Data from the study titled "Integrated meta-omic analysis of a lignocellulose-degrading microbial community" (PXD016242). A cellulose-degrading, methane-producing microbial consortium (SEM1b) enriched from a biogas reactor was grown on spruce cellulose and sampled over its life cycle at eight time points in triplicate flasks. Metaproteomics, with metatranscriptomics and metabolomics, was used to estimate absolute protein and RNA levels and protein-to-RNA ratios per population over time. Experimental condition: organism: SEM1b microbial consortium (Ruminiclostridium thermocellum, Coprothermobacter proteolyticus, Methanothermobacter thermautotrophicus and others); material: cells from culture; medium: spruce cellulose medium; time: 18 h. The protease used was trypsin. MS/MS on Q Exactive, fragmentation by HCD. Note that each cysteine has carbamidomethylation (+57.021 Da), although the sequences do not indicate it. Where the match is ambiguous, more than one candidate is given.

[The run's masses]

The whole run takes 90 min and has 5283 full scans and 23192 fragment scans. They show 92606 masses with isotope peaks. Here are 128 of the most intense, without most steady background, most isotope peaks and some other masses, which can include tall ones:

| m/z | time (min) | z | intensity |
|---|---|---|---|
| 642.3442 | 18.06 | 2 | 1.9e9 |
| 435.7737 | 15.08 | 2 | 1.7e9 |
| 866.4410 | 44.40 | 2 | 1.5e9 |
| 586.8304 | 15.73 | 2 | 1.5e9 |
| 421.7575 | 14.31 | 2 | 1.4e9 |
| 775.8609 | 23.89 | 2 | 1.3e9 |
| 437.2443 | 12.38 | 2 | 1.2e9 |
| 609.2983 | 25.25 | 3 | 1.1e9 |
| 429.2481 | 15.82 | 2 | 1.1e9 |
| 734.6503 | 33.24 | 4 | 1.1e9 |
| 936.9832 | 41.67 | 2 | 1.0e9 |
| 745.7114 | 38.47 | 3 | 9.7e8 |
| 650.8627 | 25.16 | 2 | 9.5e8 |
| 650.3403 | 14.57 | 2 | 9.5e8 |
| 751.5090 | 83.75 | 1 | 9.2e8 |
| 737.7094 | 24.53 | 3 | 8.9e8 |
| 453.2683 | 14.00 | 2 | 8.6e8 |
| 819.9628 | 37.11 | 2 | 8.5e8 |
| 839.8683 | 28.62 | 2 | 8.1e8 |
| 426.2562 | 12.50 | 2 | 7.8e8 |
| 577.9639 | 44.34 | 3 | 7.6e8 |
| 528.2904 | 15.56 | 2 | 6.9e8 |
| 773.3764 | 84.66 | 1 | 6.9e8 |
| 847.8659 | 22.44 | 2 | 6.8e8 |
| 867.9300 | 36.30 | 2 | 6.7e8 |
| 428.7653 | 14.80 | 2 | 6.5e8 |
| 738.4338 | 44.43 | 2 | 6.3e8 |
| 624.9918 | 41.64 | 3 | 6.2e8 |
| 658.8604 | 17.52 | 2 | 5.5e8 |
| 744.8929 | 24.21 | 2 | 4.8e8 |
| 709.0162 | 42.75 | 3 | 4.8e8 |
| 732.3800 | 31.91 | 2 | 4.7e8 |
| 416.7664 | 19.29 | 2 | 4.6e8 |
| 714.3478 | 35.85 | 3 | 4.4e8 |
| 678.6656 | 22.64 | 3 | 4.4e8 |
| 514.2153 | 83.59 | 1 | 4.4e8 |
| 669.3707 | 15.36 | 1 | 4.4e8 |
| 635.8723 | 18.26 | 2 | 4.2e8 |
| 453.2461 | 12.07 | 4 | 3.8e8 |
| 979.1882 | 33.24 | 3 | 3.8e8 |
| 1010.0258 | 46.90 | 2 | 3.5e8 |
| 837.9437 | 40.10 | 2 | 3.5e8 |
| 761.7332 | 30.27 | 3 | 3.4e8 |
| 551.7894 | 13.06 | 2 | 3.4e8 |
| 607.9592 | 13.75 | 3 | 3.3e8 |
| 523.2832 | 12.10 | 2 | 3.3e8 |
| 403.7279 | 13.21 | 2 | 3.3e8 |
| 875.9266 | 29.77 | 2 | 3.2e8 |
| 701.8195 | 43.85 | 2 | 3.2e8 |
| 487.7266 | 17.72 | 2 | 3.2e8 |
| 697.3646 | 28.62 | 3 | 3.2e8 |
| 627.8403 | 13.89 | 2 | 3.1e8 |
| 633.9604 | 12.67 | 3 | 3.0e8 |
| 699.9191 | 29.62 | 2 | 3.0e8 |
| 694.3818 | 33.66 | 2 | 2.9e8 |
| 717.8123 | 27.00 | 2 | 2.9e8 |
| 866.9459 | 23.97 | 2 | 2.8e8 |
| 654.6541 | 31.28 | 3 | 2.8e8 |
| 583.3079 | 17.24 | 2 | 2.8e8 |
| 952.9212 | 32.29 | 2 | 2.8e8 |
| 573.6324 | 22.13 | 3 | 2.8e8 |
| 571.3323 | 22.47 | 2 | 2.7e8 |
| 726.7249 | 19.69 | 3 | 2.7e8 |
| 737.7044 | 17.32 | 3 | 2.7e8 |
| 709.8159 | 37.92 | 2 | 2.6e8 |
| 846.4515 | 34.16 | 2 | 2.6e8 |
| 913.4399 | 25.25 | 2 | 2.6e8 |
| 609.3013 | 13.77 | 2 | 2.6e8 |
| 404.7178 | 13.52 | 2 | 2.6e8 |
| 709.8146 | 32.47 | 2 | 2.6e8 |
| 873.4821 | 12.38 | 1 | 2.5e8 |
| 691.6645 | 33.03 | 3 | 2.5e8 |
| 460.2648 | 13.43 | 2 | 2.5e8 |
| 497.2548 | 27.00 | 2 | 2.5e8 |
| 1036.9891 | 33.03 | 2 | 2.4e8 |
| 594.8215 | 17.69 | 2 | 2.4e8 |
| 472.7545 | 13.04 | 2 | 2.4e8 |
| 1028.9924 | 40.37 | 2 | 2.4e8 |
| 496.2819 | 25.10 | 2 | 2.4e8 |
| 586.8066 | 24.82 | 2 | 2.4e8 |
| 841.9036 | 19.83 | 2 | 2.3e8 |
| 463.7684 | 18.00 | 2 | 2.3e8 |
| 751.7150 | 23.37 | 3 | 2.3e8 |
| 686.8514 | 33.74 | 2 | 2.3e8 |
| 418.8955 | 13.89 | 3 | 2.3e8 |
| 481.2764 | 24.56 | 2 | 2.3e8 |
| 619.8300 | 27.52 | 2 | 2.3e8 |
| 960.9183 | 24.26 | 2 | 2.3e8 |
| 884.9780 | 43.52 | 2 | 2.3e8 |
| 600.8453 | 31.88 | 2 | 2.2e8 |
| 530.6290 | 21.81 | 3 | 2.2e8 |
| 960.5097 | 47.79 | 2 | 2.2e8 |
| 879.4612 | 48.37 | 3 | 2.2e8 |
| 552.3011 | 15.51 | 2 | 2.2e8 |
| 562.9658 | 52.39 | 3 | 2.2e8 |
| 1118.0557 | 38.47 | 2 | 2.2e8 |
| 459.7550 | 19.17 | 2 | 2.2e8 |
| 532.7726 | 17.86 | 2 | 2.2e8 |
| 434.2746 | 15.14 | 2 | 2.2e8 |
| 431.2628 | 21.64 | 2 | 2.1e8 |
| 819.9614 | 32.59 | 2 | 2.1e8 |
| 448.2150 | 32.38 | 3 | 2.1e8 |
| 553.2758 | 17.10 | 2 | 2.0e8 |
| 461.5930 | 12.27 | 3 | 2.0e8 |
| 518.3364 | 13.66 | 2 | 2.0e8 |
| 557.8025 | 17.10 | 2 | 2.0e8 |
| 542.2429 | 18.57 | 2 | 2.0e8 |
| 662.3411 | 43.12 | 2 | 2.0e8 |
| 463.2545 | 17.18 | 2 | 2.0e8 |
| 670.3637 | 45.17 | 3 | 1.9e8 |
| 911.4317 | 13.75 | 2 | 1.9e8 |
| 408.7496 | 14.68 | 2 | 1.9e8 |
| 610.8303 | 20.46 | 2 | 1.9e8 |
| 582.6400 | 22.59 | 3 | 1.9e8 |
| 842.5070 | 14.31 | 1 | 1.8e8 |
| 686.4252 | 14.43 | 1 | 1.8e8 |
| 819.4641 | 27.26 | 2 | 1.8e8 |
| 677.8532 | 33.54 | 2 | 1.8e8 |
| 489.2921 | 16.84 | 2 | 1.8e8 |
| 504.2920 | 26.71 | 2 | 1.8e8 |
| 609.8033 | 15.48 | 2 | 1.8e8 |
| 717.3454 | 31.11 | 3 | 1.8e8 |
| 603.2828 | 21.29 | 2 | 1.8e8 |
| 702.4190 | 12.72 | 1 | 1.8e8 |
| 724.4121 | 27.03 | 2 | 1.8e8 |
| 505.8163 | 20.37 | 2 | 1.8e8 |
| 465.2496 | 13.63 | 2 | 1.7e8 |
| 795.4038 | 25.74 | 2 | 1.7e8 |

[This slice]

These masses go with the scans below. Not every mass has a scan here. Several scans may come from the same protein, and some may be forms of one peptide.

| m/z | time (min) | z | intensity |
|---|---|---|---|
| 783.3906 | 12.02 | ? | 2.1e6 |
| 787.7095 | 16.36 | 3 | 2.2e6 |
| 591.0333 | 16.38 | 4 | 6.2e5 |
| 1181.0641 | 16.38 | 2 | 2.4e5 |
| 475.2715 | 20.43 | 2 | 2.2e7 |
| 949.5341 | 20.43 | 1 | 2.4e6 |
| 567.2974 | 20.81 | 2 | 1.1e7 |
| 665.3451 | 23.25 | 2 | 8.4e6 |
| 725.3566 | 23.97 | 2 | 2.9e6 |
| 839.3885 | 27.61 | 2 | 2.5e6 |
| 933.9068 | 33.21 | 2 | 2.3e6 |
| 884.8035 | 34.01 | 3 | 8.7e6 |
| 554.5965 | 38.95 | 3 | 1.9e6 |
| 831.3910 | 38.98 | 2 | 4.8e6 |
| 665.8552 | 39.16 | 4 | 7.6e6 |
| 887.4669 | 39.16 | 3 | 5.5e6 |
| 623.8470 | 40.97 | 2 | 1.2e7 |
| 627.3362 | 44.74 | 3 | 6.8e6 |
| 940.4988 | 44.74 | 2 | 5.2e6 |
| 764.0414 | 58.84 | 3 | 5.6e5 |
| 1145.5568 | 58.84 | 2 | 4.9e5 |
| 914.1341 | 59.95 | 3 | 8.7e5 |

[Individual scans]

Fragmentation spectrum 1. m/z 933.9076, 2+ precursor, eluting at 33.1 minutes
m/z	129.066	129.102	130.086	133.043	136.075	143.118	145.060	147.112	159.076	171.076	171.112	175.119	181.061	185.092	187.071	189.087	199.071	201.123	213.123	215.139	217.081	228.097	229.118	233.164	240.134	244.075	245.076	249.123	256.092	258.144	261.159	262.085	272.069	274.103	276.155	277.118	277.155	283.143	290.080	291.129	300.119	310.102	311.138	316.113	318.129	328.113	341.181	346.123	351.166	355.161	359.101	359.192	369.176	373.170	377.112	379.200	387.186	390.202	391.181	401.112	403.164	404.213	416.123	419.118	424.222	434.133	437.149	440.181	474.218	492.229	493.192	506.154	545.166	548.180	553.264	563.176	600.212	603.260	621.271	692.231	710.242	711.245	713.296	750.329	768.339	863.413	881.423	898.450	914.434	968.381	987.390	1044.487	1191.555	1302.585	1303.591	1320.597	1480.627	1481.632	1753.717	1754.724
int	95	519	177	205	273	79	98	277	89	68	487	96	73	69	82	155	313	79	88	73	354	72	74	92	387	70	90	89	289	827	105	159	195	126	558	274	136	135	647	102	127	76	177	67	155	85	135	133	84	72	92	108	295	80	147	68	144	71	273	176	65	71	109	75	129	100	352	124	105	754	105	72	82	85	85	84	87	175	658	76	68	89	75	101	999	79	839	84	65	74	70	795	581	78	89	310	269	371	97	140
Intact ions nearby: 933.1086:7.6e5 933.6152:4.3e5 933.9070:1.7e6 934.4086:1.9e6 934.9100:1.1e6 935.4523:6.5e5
Annotation: 147.112 [y1] | 276.155 [y2] | 391.181 [y3] | 492.229 [y4] | 621.271 [y5] | 768.339 [y6] | 881.423 [y7] | 1044.487 [y8] | 1191.555 [y9] | 1320.597 [y10] | 1480.627 [y11] | 1753.717 [y14] | 171.112 [b2] | 258.144 [b3] | 387.186 [b4] | 129.102 [y1-H2O] | 130.086 [y1-NH3] | 373.170 [y3-H2O] | 474.218 [y4-H2O] | 603.260 [y5-H2O] | 750.329 [y6-H2O] | 863.413 [y7-H2O] | 1302.585 [y10-H2O] | 240.134 [b3-H2O] | 369.176 [b4-H2O] | 968.381 [b8-H2O] | 143.118 [a2] | 359.192 [a4] | 145.060 [internal-GS] | 189.087 [internal-SE-CO] | 199.071 [internal-SE-H2O] | 217.081 [internal-SE] | 233.164 [internal-LF-CO] | 245.076 [internal-DE] | 249.123 [internal-EF-CO] | 256.092 [internal-GSE-H2O] | 261.159 [internal-LF] | 262.085 [internal-EC-CO] | 272.069 [internal-EC-H2O] | 274.103 [internal-GSE] | 277.118 [internal-EF] | 277.155 [internal-YL] | 283.143 [internal-FY-CO] | 290.080 [internal-EC] | 311.138 [internal-FY] | 328.113 [internal-ETD-H2O] | 346.123 [internal-ETD] | 359.101 [internal-SEC-H2O] | 377.112 [internal-SEC] | 390.202 [internal-LFE] | 424.222 [internal-FYL] | 434.133 [internal-GSEC] | 437.149 [internal-CEF] | 440.181 [internal-EFY] | 493.192 [internal-FETD] | 506.154 [internal-SECE] | 553.264 [internal-EFYL] | 600.212 [internal-CEFY] | 133.043 [C(cam) immonium] | 136.075 [Y immonium] | 1303.591 [y10-H2O 13C] | 1481.632 [y11 13C] | 1754.724 [y14 13C]
Rank 1: IGSECEFYLFETDEK (confident)

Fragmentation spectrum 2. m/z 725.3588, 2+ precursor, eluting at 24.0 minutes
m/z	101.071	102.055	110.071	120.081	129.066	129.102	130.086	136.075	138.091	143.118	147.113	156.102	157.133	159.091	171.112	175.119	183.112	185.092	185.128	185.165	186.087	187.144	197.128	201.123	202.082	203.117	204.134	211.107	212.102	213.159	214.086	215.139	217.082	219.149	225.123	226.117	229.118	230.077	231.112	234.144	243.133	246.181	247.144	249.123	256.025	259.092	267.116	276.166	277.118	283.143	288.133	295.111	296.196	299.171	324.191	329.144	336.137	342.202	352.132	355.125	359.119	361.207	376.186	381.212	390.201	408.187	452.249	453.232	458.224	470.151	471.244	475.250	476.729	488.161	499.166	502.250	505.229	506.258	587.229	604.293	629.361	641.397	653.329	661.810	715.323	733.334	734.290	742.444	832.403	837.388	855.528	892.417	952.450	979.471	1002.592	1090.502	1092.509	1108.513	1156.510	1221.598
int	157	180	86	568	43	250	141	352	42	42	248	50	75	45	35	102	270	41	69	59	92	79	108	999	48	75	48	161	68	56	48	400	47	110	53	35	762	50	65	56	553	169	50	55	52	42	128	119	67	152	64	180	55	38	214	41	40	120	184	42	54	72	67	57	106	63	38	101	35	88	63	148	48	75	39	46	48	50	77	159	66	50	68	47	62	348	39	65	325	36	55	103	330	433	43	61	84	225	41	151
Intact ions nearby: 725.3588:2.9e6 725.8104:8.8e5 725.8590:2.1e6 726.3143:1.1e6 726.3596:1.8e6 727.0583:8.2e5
Annotation: 147.113 [y1] | 246.181 [y2] | 361.207 [y3] | 475.250 [y4] | 604.293 [y5] | 733.334 [y6] | 832.403 [y7] | 979.471 [y8] | 1108.513 [y9] | 1221.598 [y10] | 229.118 [b2] | 342.202 [b3] | 471.244 [b4] | 129.102 [y1-H2O] | 130.086 [y1-NH3] | 458.224 [y4-NH3] | 715.323 [y6-H2O] | 1090.502 [y9-H2O] | 211.107 [b2-H2O] | 324.191 [b3-H2O] | 453.232 [b4-H2O] | 102.055 [a1] | 201.123 [a2] | 185.165 [internal-VL-CO] | 202.082 [internal-ND-CO] | 213.159 [internal-VL] | 215.139 [internal-LE-CO] | 219.149 [internal-FV-CO] | 225.123 [internal-LE-H2O] | 230.077 [internal-ND] | 243.133 [internal-LE] | 247.144 [internal-FV] | 249.123 [internal-EF-CO] | 259.092 [internal-EE] | 277.118 [internal-EF] | 329.144 [internal-NDV] | 359.119 [internal-END] | 376.186 [internal-EFV] | 390.201 [internal-LEF] | 488.161 [internal-EEND] | 505.229 [internal-EFVE] | 120.081 [F immonium]
Rank 1: EVLEFVEENDVK (confident)
Another precursor seems to contribute: TSQMFITGPQVIK [z=2] - 641.397 [y6] | 742.444 [y7] | 855.528 [y8] | 1002.592 [y9]

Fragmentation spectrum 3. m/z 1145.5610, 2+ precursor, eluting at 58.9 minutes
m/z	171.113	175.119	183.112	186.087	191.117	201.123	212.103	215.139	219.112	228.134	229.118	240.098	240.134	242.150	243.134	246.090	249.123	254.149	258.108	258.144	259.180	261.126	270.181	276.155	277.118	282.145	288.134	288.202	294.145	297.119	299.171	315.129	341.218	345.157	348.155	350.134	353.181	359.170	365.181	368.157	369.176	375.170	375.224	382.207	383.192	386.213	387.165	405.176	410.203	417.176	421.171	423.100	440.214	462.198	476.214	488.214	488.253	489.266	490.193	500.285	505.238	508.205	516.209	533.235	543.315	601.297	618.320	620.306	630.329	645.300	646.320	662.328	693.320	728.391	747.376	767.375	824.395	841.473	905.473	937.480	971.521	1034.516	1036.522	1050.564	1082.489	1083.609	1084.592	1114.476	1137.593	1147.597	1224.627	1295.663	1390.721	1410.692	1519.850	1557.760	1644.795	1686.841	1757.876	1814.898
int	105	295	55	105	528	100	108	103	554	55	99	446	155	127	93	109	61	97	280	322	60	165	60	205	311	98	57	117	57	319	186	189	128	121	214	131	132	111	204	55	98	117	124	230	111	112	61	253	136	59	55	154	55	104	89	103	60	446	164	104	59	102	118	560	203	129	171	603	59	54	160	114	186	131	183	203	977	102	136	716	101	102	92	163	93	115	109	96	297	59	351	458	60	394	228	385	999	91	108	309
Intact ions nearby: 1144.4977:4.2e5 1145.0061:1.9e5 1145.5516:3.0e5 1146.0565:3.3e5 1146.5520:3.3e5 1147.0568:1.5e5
Annotation: 276.155 [y2] | 375.224 [y3] | 489.266 [y4] | 620.306 [y5] | 767.375 [y6] | 824.395 [y7] | 937.480 [y8] | 1050.564 [y9] | 1137.593 [y10] | 1224.627 [y11] | 1295.663 [y12] | 1410.692 [y13] | 1557.760 [y14] | 1644.795 [y15] | 1757.876 [y16] | 1814.898 [y17] | 219.112 [b2] | 348.155 [b3] | 476.214 [b4] | 533.235 [b5] | 646.320 [b6] | 258.144 [y2-H2O] | 516.209 [b5-NH3] | 191.117 [a2] | 505.238 [a5] | 618.320 [a6] | 171.113 [internal-GI] | 183.112 [internal-IS-H2O] | 186.087 [internal-QG] | 201.123 [internal-IS] | 229.118 [internal-VE] | 240.098 [internal-EQ-H2O] | 246.090 [internal-MN] | 249.123 [internal-FE-CO] | 258.108 [internal-EQ] | 277.118 [internal-FE] | 297.119 [internal-EQG-H2O] | 299.171 [internal-QGI] | 315.129 [internal-EQG] | 345.157 [internal-MNV] | 350.134 [internal-SFD] | 387.165 [internal-FEQ-H2O] | 405.176 [internal-FEQ] | 421.171 [internal-SFDA] | 462.198 [internal-FEQG]
Rank 1: AFEQGISFDASSILGFMNVEK (confident)

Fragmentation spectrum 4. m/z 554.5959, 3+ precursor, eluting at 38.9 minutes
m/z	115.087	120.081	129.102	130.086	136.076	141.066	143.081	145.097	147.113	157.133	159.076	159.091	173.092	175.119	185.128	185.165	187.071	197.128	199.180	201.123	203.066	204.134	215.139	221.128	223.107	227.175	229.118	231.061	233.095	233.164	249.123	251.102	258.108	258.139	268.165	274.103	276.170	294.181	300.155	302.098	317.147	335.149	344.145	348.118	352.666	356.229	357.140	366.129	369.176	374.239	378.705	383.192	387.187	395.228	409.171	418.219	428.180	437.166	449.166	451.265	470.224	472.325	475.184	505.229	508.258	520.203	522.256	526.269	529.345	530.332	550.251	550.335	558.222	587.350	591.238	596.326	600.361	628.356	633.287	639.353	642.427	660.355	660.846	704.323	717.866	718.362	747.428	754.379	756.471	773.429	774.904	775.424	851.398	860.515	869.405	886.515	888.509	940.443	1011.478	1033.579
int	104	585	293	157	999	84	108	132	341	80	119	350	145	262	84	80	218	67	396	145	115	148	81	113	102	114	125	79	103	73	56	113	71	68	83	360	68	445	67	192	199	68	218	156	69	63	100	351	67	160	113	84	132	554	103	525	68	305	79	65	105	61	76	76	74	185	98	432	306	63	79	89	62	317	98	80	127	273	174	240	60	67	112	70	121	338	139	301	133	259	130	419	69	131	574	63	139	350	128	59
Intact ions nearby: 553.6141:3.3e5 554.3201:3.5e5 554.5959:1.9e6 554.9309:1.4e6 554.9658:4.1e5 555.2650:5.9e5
Annotation: 147.113 [y1] | 294.181 [y2] | 395.228 [y3] | 526.269 [y4] | 639.353 [y5] | 754.379 [y6] | 869.405 [y7] | 940.443 [y8] | 1011.478 [y9] | 251.102 [b2] | 366.129 [b3] | 437.166 [b4] | 550.251 [b5] | 129.102 [y1-H2O] | 130.086 [y1-NH3] | 276.170 [y2-H2O] | 508.258 [y4-H2O] | 369.176 [y6-NH3++] | 851.398 [y7-H2O] | 233.095 [b2-H2O] | 348.118 [b3-H2O] | 633.287 [b6-H2O] | 704.323 [b7-H2O] | 223.107 [a2] | 409.171 [a4] | 522.256 [a5] | 258.108 [internal-AAD] | 274.103 [internal-SDA] | 300.155 [internal-DAL] | 302.098 [internal-ADD] | 344.145 [internal-DDL] | 387.187 [internal-SDAL] | 475.184 [internal-DDLM] | 120.081 [F immonium] | 136.076 [Y immonium]
Rank 1: YSDALTAADDLMTFK (confident)

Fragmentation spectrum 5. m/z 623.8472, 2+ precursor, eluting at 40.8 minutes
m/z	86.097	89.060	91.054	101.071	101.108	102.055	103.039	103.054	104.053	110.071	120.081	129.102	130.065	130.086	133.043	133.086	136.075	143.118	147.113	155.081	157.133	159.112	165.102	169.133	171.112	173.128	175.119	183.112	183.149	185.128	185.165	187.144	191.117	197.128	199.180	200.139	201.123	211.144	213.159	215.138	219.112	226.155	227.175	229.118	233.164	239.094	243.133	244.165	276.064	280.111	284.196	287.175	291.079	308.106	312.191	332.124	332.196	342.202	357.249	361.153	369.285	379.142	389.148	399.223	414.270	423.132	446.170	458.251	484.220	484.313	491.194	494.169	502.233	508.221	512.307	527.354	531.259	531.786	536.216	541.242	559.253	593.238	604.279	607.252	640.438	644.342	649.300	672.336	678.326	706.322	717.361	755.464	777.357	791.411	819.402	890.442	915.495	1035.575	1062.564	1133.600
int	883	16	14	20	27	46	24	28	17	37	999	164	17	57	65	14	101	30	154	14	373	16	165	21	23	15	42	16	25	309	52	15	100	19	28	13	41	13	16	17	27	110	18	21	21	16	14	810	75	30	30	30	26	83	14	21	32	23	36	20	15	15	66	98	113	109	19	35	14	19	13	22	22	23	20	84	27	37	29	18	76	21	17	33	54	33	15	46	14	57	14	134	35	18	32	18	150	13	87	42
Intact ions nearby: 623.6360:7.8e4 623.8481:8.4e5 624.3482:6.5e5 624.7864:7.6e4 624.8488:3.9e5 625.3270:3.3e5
Annotation: 147.113 [y1] | 244.165 [y2] | 357.249 [y3] | 414.270 [y4] | 527.354 [y5] | 640.438 [y6] | 755.464 [y7] | 915.495 [y8] | 458.251 [y8++] | 1062.564 [y9] | 531.786 [y9++] | 1133.600 [y10] | 185.128 [b2] | 332.196 [b3] | 607.252 [b5] | 890.442 [b8] | 129.102 [y1-H2O] | 130.086 [y1-NH3] | 226.155 [y2-H2O] | 157.133 [a2] | 143.118 [internal-LG-CO] | 171.112 [internal-LG] | 183.149 [internal-IP-CO] | 191.117 [internal-AF-CO] | 199.180 [internal-IL-CO] | 201.123 [internal-DI-CO] | 211.144 [internal-IP] | 219.112 [internal-AF] | 227.175 [internal-IL] | 229.118 [internal-DI] | 276.064 [internal-CD] | 280.111 [internal-FC-CO] | 284.196 [internal-ILG] | 308.106 [internal-FC] | 342.202 [internal-DIL] | 379.142 [internal-AFC] | 389.148 [internal-CDI] | 399.223 [internal-DILG] | 423.132 [internal-FCD] | 494.169 [internal-AFCD] | 502.233 [internal-CDIL] | 536.216 [internal-FCDI] | 86.097 [L/I immonium] | 101.108 [K immonium] | 120.081 [F immonium] | 133.043 [C(cam) immonium]
Rank 1: LAFCDILGIPK (confident)

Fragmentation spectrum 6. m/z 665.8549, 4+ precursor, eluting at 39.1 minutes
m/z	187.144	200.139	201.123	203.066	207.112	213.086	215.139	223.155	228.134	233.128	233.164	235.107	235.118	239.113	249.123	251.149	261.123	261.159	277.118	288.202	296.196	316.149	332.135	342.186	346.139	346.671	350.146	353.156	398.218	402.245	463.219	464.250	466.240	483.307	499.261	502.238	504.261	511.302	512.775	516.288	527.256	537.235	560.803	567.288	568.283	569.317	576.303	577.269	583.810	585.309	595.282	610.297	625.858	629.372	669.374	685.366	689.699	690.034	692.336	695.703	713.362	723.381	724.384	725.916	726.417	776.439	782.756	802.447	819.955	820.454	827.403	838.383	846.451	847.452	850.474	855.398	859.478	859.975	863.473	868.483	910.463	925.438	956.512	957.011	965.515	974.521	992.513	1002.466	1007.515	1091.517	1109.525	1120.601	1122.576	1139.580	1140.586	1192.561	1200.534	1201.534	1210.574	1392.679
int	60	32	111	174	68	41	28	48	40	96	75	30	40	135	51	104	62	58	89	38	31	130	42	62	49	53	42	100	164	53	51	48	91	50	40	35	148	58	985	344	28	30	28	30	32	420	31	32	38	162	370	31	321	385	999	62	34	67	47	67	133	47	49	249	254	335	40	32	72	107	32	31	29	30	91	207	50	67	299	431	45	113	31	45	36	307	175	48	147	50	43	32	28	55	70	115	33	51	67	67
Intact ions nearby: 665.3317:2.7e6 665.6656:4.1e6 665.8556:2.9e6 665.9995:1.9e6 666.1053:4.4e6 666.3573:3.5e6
Annotation: 585.309 [y5] | 464.250 [y7++] | 512.775 [y8++] | 342.186 [y8+++] | 569.317 [y9++] | 625.858 [y10++] | 669.374 [y11++] | 725.916 [y12++] | 776.439 [y13++] | 819.955 [y14++] | 868.483 [y15++] | 974.521 [y17++] | 695.703 [y18+++] | 203.066 [b2] | 316.149 [b3] | 463.219 [b4] | 576.303 [b5] | 713.362 [b6] | 925.438 [b8] | 1109.525 [b10] | 1210.574 [b11] | 568.283 [y5-NH3] | 724.384 [y6-NH3] | 910.463 [y7-NH3] | 1007.515 [y8-NH3] | 504.261 [y8-NH3++] | 1120.601 [y9-NH3] | 560.803 [y9-NH3++] | 859.478 [y15-H2O++] | 859.975 [y15-NH3++] | 965.515 [y17-H2O++] | 1091.517 [b10-H2O] | 1192.561 [b11-H2O] | 1392.679 [b13-H2O] | 685.366 [a6] | 187.144 [internal-TL-CO] | 201.123 [internal-LS] | 213.086 [internal-PD] | 215.139 [internal-TL] | 223.155 [internal-LH-CO] | 233.164 [internal-LF-CO] | 235.118 [internal-HP] | 251.149 [internal-LH] | 261.159 [internal-LF] | 350.146 [internal-HPD] | 398.218 [internal-FLH] | 511.302 [internal-LFLH] | 726.417 [y12++ 13C] | 820.454 [y14++ 13C]
Rank 1: SDLFLHPDPSTLSILPWRPQQGR (confident)
Another precursor seems to contribute: THNLEPYFESFINNLR [z=3] - 239.113 [b2] | 288.202 [y2] | 353.156 [b3] | 402.245 [y3] | 466.240 [b4] | 516.288 [y4] | 595.282 [b5] | 629.372 [y5] | 692.336 [b6] | 855.398 [b7] | 863.473 [y7] | 992.513 [y8] | 1002.466 [b8] | 1139.580 [y9]

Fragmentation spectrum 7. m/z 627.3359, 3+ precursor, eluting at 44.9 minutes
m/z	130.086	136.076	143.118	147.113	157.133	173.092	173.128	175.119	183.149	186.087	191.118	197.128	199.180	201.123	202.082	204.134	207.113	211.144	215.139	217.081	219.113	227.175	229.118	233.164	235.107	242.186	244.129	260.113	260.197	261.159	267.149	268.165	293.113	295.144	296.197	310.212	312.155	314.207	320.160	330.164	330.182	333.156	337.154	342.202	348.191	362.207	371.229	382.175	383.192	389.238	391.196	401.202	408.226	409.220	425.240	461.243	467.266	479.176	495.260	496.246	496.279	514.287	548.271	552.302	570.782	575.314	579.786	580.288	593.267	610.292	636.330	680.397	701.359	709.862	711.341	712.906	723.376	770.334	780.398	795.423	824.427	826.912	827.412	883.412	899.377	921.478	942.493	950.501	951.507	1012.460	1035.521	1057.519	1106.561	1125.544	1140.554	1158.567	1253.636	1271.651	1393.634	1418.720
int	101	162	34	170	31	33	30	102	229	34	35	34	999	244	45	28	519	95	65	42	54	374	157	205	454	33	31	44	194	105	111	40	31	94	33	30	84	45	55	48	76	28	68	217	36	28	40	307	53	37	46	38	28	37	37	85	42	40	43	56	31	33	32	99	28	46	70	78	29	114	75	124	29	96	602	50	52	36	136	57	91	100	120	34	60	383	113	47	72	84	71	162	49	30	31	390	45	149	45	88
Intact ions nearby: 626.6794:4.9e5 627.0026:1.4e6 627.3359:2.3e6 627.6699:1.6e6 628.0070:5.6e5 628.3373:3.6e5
Annotation: 175.119 [y1] | 409.220 [y3] | 496.246 [y4] | 610.292 [y5] | 711.341 [y6] | 824.427 [y7] | 921.478 [y8] | 461.243 [y8++] | 1035.521 [y9] | 1106.561 [y10] | 1253.636 [y11] | 827.412 [y15++] | 227.175 [b2] | 342.202 [b3] | 593.267 [y5-NH3] | 942.493 [b9-NH3] | 199.180 [a2] | 314.207 [a3] | 312.155 [internal-DIT-H2O] | 320.160 [internal-TAF] | 330.164 [internal-DIT] | 333.156 [internal-FAN] | 391.196 [internal-TAFA] | 401.202 [internal-DITA] | 136.076 [Y immonium]
Rank 1: ILDITAFANPITNSYAR (confident)

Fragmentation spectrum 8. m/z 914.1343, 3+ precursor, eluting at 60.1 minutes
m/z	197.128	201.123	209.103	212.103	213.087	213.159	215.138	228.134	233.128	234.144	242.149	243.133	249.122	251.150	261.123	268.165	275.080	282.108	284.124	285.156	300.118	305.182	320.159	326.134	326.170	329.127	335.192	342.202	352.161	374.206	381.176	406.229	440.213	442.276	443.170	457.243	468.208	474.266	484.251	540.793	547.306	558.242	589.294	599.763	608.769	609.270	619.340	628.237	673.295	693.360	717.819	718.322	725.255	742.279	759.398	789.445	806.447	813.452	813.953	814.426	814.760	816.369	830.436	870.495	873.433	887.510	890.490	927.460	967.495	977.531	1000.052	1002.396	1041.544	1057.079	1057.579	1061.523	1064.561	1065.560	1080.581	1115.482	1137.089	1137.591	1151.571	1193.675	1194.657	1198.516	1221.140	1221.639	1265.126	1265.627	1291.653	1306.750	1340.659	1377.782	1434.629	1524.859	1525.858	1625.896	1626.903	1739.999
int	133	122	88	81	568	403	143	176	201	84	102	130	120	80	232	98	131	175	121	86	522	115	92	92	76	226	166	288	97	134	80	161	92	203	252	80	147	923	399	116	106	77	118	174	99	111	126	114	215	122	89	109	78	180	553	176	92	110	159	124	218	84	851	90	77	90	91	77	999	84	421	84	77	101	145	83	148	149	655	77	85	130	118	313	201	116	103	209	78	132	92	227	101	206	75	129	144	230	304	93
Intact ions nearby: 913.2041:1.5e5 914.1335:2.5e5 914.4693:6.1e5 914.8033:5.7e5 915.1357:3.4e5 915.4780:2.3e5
Annotation: 474.266 [y4] | 589.294 [y5] | 759.398 [y7] | 830.436 [y8] | 967.495 [y9] | 484.251 [y9++] | 1080.581 [y10] | 540.793 [y10++] | 1306.750 [y12] | 1377.782 [y13] | 1524.859 [y14] | 1625.896 [y15] | 813.452 [y15++] | 1000.052 [y18++] | 1057.079 [y19++] | 1137.089 [y20++] | 1221.140 [y22++] | 814.426 [y22+++] | 300.118 [b3] | 468.208 [b5] | 628.237 [b6] | 742.279 [b7] | 1002.396 [b9] | 1115.482 [b10] | 1434.629 [b13] | 457.243 [y4-NH3] | 282.108 [b3-H2O] | 725.255 [b7-NH3] | 1198.516 [b11-H2O] | 440.213 [a5] | 197.128 [internal-IT-H2O] | 209.103 [internal-HA] | 212.103 [internal-NP] | 213.087 [internal-PD] | 215.138 [internal-IT] | 233.128 [internal-PY-CO] | 242.149 [internal-AGL] | 243.133 [internal-IE] | 249.122 [internal-TF] | 251.150 [internal-LH] | 261.123 [internal-PY] | 275.080 [internal-CN] | 284.124 [internal-DPA] | 320.159 [internal-TFA] | 329.127 [internal-PAC] | 374.206 [internal-PYI] | 381.176 [internal-PDPA] | 443.170 [internal-PACN] | 693.360 [internal-PYITFA] | 813.953 [y15++ 13C] | 814.760 [y22+++ 13C] | 1057.579 [y19++ 13C] | 1137.591 [y20++ 13C] | 1221.639 [y22++ 13C] | 1525.858 [y14 13C] | 1626.903 [y15 13C]
Rank 1: SPDPACNPYITFALILHAGLDGIER (confident)

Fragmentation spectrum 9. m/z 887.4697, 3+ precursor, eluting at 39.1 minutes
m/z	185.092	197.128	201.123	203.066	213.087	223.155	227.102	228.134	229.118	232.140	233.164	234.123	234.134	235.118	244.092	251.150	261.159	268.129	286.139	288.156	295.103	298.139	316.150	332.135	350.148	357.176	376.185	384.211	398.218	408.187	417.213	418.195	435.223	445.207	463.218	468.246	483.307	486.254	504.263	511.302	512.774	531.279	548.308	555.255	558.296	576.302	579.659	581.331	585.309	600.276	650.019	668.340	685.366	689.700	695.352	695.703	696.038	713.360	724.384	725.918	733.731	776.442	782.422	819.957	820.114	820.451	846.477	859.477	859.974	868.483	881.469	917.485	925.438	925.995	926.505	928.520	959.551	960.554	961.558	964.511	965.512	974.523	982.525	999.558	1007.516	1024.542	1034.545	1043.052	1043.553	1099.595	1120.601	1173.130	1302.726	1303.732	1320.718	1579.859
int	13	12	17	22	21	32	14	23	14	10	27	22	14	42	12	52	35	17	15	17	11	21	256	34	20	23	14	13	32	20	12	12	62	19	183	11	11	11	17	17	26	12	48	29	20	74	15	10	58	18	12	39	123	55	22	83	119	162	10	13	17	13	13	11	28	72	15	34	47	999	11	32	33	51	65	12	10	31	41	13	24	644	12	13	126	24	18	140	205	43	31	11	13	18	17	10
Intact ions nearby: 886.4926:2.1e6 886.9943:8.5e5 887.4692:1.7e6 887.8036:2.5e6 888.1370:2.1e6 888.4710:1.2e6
The same neutral mass as scan 6, in a different charge state and at about the same time. Shared peaks include that scan's b8, y5, y8++, y12++, y13++, y14++, y15++ and y17++.
Annotation: 232.140 [y2] | 585.309 [y5] | 1024.542 [y8] | 512.774 [y8++] | 725.918 [y12++] | 776.442 [y13++] | 819.957 [y14++] | 868.483 [y15++] | 925.995 [y16++] | 974.523 [y17++] | 1043.052 [y18++] | 1099.595 [y19++] | 1173.130 [y20++] | 782.422 [y20+++] | 820.114 [y21+++] | 203.066 [b2] | 316.150 [b3] | 463.218 [b4] | 576.302 [b5] | 713.360 [b6] | 925.438 [b8] | 724.384 [y6-NH3] | 1007.516 [y8-NH3] | 504.263 [y8-NH3++] | 1120.601 [y9-NH3] | 1320.718 [y11-NH3] | 859.477 [y15-H2O++] | 859.974 [y15-NH3++] | 917.485 [y16-NH3++] | 965.512 [y17-H2O++] | 1034.545 [y18-NH3++] | 298.139 [b3-H2O] | 445.207 [b4-H2O] | 558.296 [b5-H2O] | 695.352 [b6-H2O] | 288.156 [a3] | 435.223 [a4] | 548.308 [a5] | 685.366 [a6] | 881.469 [prec-H2O+++] | 185.092 [internal-PS] | 201.123 [internal-LS] | 213.087 [internal-PD] | 223.155 [internal-LH-CO] | 229.118 [internal-DL] | 233.164 [internal-LF-CO] | 235.118 [internal-HP] | 251.150 [internal-LH] | 261.159 [internal-LF] | 268.129 [internal-PST-H2O] | 286.139 [internal-PST] | 350.148 [internal-HPD] | 376.185 [internal-DLF] | 398.218 [internal-FLH] | 486.254 [internal-PSTLS] | 511.302 [internal-LFLH] | 820.451 [y21+++ 13C] | 926.505 [y16++ 13C] | 1043.553 [y18++ 13C]
Rank 1: SDLFLHPDPSTLSILPWRPQQGR (confident)

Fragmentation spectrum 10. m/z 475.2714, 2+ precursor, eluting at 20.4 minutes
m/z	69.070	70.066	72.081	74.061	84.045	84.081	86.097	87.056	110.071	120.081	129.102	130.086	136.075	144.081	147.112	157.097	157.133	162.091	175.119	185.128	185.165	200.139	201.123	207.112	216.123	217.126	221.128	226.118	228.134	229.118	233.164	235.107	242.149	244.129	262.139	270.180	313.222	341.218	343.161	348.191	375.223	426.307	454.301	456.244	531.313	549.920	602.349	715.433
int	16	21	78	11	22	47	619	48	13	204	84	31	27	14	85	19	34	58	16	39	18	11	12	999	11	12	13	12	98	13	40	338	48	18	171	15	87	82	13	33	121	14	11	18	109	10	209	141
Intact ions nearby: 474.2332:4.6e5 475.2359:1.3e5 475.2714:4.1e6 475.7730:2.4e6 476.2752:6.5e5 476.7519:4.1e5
Annotation: 147.112 [y1] | 262.139 [y2] | 375.223 [y3] | 531.313 [y5] | 602.349 [y6] | 715.433 [y7] | 235.107 [b2] | 348.191 [b3] | 129.102 [y1-H2O] | 130.086 [y1-NH3] | 244.129 [y2-H2O] | 207.112 [a2] | 157.097 [internal-GV] | 157.133 [internal-IA-CO] | 185.128 [internal-IA] | 201.123 [internal-ID-CO] | 228.134 [internal-AGV] | 229.118 [internal-ID] | 242.149 [internal-IAG] | 270.180 [internal-GVI] | 341.218 [internal-IAGV] | 72.081 [V immonium] | 84.081 [K-NH3 immonium] | 86.097 [L/I immonium] | 120.081 [F immonium]
Rank 1: SFIAGVIDK (confident)

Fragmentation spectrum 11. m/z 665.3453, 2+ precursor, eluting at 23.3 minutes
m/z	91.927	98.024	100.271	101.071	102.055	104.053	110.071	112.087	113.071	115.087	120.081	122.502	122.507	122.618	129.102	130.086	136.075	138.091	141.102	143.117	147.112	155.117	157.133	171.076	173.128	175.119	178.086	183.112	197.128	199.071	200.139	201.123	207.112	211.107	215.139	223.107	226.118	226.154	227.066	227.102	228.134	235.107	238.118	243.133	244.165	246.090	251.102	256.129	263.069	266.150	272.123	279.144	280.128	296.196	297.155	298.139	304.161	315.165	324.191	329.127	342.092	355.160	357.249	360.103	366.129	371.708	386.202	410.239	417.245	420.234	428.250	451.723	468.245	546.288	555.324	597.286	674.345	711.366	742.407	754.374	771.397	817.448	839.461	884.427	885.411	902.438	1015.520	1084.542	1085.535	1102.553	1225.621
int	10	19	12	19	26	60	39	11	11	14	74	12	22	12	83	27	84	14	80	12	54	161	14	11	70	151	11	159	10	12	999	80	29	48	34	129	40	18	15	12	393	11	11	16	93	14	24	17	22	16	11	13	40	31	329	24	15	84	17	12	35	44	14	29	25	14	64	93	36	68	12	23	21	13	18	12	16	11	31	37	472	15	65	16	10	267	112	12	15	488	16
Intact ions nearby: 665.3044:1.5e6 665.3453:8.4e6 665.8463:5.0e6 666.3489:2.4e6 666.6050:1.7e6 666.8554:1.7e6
Annotation: 175.119 [y1] | 304.161 [y2] | 417.245 [y3] | 546.288 [y4] | 674.345 [y5] | 771.397 [y6] | 386.202 [y6++] | 902.438 [y7] | 451.723 [y7++] | 1015.520 [y8] | 1102.553 [y9] | 228.134 [b2] | 315.165 [b3] | 428.250 [b4] | 754.374 [y6-NH3] | 884.427 [y7-H2O] | 885.411 [y7-NH3] | 1084.542 [y9-H2O] | 1085.535 [y9-NH3] | 211.107 [b2-NH3] | 297.155 [b3-H2O] | 298.139 [b3-NH3] | 410.239 [b4-H2O] | 200.139 [a2] | 173.128 [internal-IS-CO] | 183.112 [internal-IS-H2O] | 201.123 [internal-IS] | 215.139 [internal-EL-CO] | 226.118 [internal-PQ] | 243.133 [internal-EL] | 355.160 [internal-PQE] | 468.245 [internal-PQEL] | 597.286 [internal-PQELE] | 101.071 [Q immonium] | 102.055 [E immonium] | 104.053 [M immonium] | 112.087 [R-NH3 immonium]
Rank 1: NISIMPQELER (confident)

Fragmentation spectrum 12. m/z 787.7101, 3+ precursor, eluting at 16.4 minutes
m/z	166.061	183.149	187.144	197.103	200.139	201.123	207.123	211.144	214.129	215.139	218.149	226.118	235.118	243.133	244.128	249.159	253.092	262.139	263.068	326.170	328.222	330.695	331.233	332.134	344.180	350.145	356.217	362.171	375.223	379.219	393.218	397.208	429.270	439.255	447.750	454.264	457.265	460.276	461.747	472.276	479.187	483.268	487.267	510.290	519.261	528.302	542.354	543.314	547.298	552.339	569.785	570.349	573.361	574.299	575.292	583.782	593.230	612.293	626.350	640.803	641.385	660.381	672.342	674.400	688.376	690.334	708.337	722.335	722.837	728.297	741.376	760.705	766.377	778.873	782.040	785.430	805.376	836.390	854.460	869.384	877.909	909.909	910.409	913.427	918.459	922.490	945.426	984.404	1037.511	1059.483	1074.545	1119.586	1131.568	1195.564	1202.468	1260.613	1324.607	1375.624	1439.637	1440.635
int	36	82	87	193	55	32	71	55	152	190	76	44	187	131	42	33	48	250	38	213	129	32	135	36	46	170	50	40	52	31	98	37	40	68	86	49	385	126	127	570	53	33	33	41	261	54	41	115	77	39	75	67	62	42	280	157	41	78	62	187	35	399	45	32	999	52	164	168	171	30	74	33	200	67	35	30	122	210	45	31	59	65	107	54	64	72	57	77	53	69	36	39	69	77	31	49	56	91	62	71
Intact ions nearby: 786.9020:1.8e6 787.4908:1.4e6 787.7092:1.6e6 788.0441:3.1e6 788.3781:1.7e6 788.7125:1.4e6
Annotation: 262.139 [y2] | 375.223 [y3] | 472.276 [y4] | 543.314 [y5] | 805.376 [y7] | 918.459 [y8] | 1195.564 [y11] | 1324.607 [y12] | 1439.637 [y13] | 214.129 [b2] | 575.292 [b5] | 688.376 [b6] | 785.430 [b7] | 393.218 [b7++] | 922.490 [b8] | 461.747 [b8++] | 1037.511 [b9] | 519.261 [b9++] | 583.782 [b10++] | 612.293 [b11++] | 640.803 [b12++] | 722.335 [b13++] | 778.873 [b14++] | 836.390 [b15++] | 909.909 [b16++] | 945.426 [b17++] | 244.128 [y2-H2O] | 454.264 [y4-H2O] | 626.350 [y6-CH4SO] | 672.342 [y6-H2O] | 741.376 [y7-CH4SO] | 854.460 [y8-CH4SO] | 1074.545 [y10-CH4SO] | 1131.568 [y11-CH4SO] | 1260.613 [y12-CH4SO] | 197.103 [b2-NH3] | 547.298 [a5] | 660.381 [a6] | 766.377 [prec-CH4SO+++] | 782.040 [prec-NH3+++] | 183.149 [internal-IP-CO] | 207.123 [internal-PH-CO] | 211.144 [internal-IP] | 235.118 [internal-PH] | 253.092 [internal-HD] | 263.068 [internal-DM(+15.99)] | 326.170 [internal-PLD] | 350.145 [internal-PHD] | 362.171 [internal-PTY] | 397.208 [internal-APLD] | 479.187 [internal-PHDE] | 593.230 [internal-PHDEGG] | 722.837 [b13++ 13C] | 910.409 [b16++ 13C] | 1440.635 [y13 13C]
Rank 1: GRPTYIPHDEGGYLDM(+15.99)APLDK (confident)

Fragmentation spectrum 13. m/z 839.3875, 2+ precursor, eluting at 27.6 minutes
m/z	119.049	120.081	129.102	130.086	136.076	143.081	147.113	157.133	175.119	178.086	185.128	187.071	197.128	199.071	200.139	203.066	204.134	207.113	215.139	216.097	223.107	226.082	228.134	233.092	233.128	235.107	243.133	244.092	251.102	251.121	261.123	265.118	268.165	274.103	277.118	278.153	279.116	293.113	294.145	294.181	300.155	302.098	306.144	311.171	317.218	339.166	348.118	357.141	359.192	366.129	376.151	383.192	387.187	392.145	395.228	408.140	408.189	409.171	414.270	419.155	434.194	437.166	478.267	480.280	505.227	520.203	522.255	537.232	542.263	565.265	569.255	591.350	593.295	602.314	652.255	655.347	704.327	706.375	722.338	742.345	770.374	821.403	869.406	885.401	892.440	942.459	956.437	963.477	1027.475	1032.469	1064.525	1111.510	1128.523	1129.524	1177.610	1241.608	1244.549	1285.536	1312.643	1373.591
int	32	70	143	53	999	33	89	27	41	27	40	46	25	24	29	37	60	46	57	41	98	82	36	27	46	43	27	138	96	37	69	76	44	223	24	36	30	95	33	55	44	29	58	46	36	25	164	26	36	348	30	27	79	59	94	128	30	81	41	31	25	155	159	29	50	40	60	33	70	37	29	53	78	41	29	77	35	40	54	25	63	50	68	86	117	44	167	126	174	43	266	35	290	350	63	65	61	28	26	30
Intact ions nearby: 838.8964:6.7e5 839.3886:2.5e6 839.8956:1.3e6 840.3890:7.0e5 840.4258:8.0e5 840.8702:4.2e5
Relative to scan 4, this peptide measures about 15.99 Da heavier. Shared peaks include that scan's b2, b3, b4, y1, y2 and y3. Moved by the same mass: scan 4's y4 to 542.263, y5 to 655.347, y6 to 770.374, y7 to 885.401, y8 to 956.437.
Annotation: 147.113 [y1] | 294.181 [y2] | 395.228 [y3] | 542.263 [y4] | 655.347 [y5] | 770.374 [y6] | 885.401 [y7] | 956.437 [y8] | 1027.475 [y9] | 1128.523 [y10] | 1241.608 [y11] | 1312.643 [y12] | 251.102 [b2] | 366.129 [b3] | 437.166 [b4] | 722.338 [b7] | 129.102 [y1-H2O] | 130.086 [y1-NH3] | 591.350 [y5-CH4SO] | 706.375 [y6-CH4SO] | 821.403 [y7-CH4SO] | 892.440 [y8-CH4SO] | 963.477 [y9-CH4SO] | 1064.525 [y10-CH4SO] | 1177.610 [y11-CH4SO] | 233.092 [b2-H2O] | 348.118 [b3-H2O] | 419.155 [b4-H2O] | 704.327 [b7-H2O] | 223.107 [a2] | 409.171 [a4] | 157.133 [internal-AL-CO] | 185.128 [internal-AL] | 187.071 [internal-DA] | 197.128 [internal-LT-H2O] | 203.066 [internal-SD] | 215.139 [internal-LT] | 274.103 [internal-SDA] | 300.155 [internal-DAL] | 302.098 [internal-ADD] | 376.151 [internal-DLM(+15.99)] | 387.187 [internal-SDAL] | 120.081 [F immonium] | 136.076 [Y immonium]
Rank 1: YSDALTAADDLM(+15.99)TFK (confident)
Another precursor seems to contribute: AAYEDPYFEDSLMK [z=2] - 143.081 [b2] | 278.153 [y2] | 306.144 [b3] | 478.267 [y4] | 593.295 [y5] | 869.406 [y7] | 1032.469 [y8] | 1129.524 [y9] | 1244.549 [y10] | 1373.591 [y11]

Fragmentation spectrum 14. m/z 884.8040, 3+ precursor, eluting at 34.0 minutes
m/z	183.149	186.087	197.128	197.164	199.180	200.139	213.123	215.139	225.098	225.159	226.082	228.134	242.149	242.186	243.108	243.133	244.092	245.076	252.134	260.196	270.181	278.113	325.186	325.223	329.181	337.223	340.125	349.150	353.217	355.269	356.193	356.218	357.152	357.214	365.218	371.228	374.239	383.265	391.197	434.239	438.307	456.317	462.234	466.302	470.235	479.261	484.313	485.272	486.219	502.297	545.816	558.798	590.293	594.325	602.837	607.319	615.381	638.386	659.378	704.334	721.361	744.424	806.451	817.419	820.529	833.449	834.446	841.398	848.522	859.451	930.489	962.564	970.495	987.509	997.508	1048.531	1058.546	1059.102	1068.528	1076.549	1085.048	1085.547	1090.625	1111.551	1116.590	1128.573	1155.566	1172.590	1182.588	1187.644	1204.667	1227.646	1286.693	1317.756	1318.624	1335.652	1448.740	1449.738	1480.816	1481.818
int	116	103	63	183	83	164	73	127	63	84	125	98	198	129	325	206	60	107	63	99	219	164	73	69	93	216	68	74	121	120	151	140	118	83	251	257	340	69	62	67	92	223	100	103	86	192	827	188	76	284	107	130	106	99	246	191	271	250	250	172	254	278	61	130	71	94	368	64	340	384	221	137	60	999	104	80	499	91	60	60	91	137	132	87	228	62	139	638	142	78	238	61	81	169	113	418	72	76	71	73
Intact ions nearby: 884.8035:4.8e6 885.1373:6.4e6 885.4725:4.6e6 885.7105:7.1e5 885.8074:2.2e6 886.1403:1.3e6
Annotation: 260.196 [y2] | 374.239 [y3] | 502.297 [y4] | 615.381 [y5] | 744.424 [y6] | 859.451 [y7] | 930.489 [y8] | 987.509 [y9] | 1058.546 [y10] | 1172.590 [y11] | 1335.652 [y12] | 1448.740 [y13] | 1085.048 [y20++] | 242.186 [b2] | 371.228 [b3] | 484.313 [b4] | 638.386 [b6] | 848.522 [b8] | 962.564 [b9] | 1090.625 [b10] | 545.816 [b10++] | 1204.667 [b11] | 602.837 [b11++] | 1317.756 [b12] | 659.378 [b12++] | 1480.816 [b13] | 833.449 [b15++] | 357.214 [y3-NH3] | 485.272 [y4-NH3] | 1155.566 [y11-NH3] | 1318.624 [y12-NH3] | 225.159 [b2-NH3] | 353.217 [b3-H2O] | 466.302 [b4-H2O] | 1187.644 [b11-NH3] | 594.325 [b11-NH3++] | 456.317 [a4] | 820.529 [a8] | 186.087 [internal-NA] | 200.139 [internal-IN-CO] | 215.139 [internal-LE-CO] | 228.134 [internal-IN] | 242.149 [internal-LQ] | 243.108 [internal-NQ] | 243.133 [internal-LE] | 244.092 [internal-GAD] | 245.076 [internal-DE] | 252.134 [internal-PGP] | 278.113 [internal-YN] | 325.186 [internal-PIN] | 349.150 [internal-YNA] | 356.193 [internal-INQ] | 356.218 [internal-LEL] | 357.152 [internal-NQN] | 365.218 [internal-LPGP] | 391.197 [internal-NLY] | 462.234 [internal-LYNA] | 470.235 [internal-INQN] | 479.261 [internal-PGPIN] | 486.219 [internal-DELQ] | 607.319 [internal-PGPINQ] | 1085.547 [y20++ 13C] | 1449.738 [y13 13C] | 1481.818 [b13 13C]
Rank 1: KLELPGPINQNLYNAGADELQNIK (confident)

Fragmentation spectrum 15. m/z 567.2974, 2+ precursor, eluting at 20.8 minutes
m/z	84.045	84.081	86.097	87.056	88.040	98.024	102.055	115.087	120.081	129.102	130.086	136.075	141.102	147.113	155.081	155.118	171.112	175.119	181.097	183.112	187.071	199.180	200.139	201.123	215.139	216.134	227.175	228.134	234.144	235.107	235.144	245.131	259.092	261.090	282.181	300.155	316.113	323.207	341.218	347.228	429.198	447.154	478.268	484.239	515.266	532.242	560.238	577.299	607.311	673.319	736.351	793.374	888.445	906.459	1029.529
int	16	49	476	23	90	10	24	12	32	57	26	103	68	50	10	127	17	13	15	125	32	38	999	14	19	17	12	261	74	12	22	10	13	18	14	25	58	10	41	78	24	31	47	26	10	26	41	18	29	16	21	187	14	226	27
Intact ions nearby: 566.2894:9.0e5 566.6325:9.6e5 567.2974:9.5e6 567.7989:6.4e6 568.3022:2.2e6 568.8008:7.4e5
Annotation: 147.113 [y1] | 234.144 [y2] | 347.228 [y3] | 478.268 [y4] | 607.311 [y5] | 736.351 [y6] | 793.374 [y7] | 906.459 [y8] | 228.134 [b2] | 341.218 [b3] | 129.102 [y1-H2O] | 130.086 [y1-NH3] | 216.134 [y2-H2O] | 888.445 [y8-H2O] | 323.207 [b3-H2O] | 87.056 [a1] | 200.139 [a2] | 171.112 [internal-LG] | 183.112 [internal-LS-H2O] | 187.071 [internal-GE] | 199.180 [internal-IL-CO] | 201.123 [internal-LS] | 227.175 [internal-IL] | 245.131 [internal-ML] | 259.092 [internal-EE] | 261.090 [internal-EM] | 300.155 [internal-LGE] | 316.113 [internal-GEE] | 429.198 [internal-LGEE] | 447.154 [internal-GEEM] | 84.045 [E-H2O immonium] | 84.081 [K-NH3 immonium] | 86.097 [L/I immonium] | 102.055 [E immonium]
Rank 1: NILGEEMLSK (confident)

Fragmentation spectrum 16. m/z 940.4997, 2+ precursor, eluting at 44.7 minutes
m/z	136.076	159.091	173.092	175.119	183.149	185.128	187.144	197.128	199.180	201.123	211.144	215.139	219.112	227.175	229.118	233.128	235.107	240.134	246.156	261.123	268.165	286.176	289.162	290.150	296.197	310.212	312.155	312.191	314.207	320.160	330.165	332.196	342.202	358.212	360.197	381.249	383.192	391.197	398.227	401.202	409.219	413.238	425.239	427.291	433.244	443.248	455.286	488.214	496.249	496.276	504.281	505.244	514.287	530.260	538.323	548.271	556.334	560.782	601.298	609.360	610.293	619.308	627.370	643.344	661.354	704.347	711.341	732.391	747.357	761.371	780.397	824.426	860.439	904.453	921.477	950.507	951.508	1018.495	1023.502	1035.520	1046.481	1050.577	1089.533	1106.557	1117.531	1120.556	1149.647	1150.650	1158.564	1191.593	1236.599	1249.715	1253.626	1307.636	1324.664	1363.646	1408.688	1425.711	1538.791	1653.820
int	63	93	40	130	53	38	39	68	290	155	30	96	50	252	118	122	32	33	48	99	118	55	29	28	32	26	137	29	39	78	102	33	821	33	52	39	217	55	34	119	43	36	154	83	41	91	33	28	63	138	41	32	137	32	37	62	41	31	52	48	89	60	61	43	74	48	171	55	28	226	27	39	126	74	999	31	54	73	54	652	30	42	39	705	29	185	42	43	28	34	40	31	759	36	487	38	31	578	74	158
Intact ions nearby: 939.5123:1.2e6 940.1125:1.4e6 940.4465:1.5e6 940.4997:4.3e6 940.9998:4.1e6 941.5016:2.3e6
Same neutral mass as scan 7, at another charge and at about the same time. Shared peaks include that scan's y4, y5, y6, y7, y8, y9, y10 and y11.
Annotation: 175.119 [y1] | 246.156 [y2] | 409.219 [y3] | 496.249 [y4] | 610.293 [y5] | 711.341 [y6] | 824.426 [y7] | 921.477 [y8] | 1035.520 [y9] | 1106.557 [y10] | 1253.626 [y11] | 1324.664 [y12] | 1425.711 [y13] | 1538.791 [y14] | 1653.820 [y15] | 227.175 [b2] | 342.202 [b3] | 455.286 [b4] | 556.334 [b5] | 627.370 [b6] | 904.453 [y8-NH3] | 1018.495 [y9-NH3] | 1089.533 [y10-NH3] | 1236.599 [y11-NH3] | 1307.636 [y12-NH3] | 1408.688 [y13-NH3] | 704.347 [y13-H2O++] | 538.323 [b5-H2O] | 609.360 [b6-H2O] | 199.180 [a2] | 314.207 [a3] | 427.291 [a4] | 173.092 [internal-TA] | 183.149 [internal-PI-CO] | 187.144 [internal-IT-CO] | 197.128 [internal-IT-H2O] | 201.123 [internal-LD-CO] | 211.144 [internal-PI] | 215.139 [internal-IT] | 219.112 [internal-AF] | 229.118 [internal-LD] | 235.107 [internal-YA] | 268.165 [internal-ITA-H2O] | 286.176 [internal-ITA] | 290.150 [internal-AFA] | 312.155 [internal-DIT-H2O] | 312.191 [internal-PIT] | 320.160 [internal-TAF] | 330.165 [internal-DIT] | 391.197 [internal-TAFA] | 401.202 [internal-DITA] | 433.244 [internal-ITAF] | 443.248 [internal-LDIT] | 136.076 [Y immonium]
Rank 1: ILDITAFANPITNSYAR (confident)

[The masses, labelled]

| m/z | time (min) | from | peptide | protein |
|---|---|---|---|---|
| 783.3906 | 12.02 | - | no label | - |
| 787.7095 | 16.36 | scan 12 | GRPTYIPHDEGGYLDM(+15.99)APLDK | Glutamine synthetase (A3DBW4) |
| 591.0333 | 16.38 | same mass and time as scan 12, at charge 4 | GRPTYIPHDEGGYLDM(+15.99)APLDK | Glutamine synthetase (A3DBW4) |
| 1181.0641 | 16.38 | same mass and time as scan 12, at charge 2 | GRPTYIPHDEGGYLDM(+15.99)APLDK | Glutamine synthetase (A3DBW4) |
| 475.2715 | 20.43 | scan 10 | SFIAGVIDK | Glutamine synthetase (A3DBW4) |
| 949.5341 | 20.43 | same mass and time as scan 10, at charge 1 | SFIAGVIDK | Glutamine synthetase (A3DBW4) |
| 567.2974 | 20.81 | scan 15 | NILGEEMLSK | Glutamine synthetase (A3DBW4) |
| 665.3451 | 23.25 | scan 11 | NISIMPQELER | Glutamine synthetase (A3DBW4) |
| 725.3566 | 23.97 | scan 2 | EVLEFVEENDVK | Glutamine synthetase (A3DBW4) |
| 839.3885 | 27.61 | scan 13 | YSDALTAADDLM(+15.99)TFK | Glutamine synthetase (A3DBW4) |
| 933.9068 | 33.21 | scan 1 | IGSECEFYLFETDEK | Glutamine synthetase (A3DBW4) |
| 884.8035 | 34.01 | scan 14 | KLELPGPINQNLYNAGADELQNIK | Glutamine synthetase (A3DBW4) |
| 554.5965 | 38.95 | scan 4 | YSDALTAADDLMTFK | Glutamine synthetase (A3DBW4) |
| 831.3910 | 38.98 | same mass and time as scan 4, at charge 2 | YSDALTAADDLMTFK | Glutamine synthetase (A3DBW4) |
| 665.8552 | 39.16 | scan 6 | SDLFLHPDPSTLSILPWRPQQGR | Glutamine synthetase (A3DBW4) |
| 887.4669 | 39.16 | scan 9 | SDLFLHPDPSTLSILPWRPQQGR | Glutamine synthetase (A3DBW4) |
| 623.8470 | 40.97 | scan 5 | LAFCDILGIPK | Glutamine synthetase (A3DBW4) |
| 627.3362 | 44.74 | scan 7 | ILDITAFANPITNSYAR | Glutamine synthetase (A3DBW4) |
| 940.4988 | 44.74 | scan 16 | ILDITAFANPITNSYAR | Glutamine synthetase (A3DBW4) |
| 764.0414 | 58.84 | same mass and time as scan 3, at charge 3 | AFEQGISFDASSILGFMNVEK | Glutamine synthetase (A3DBW4) |
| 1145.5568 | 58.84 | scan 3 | AFEQGISFDASSILGFMNVEK | Glutamine synthetase (A3DBW4) |
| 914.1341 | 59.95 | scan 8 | SPDPACNPYITFALILHAGLDGIER | Glutamine synthetase (A3DBW4) |

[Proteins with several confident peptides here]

- Scans 1, 2, 3, 4, 5, 6, 7, 8, 9, 10, 11, 12, 13, 14, 15 and 16: 13 peptides of Glutamine synthetase (Cthe_0202, A3DBW4, Acetivibrio thermocellus). These scans cover residues 9-20, 24-89, 129-164, 201-215, 270-295, 332-380 and 401-410 of its 440 residues.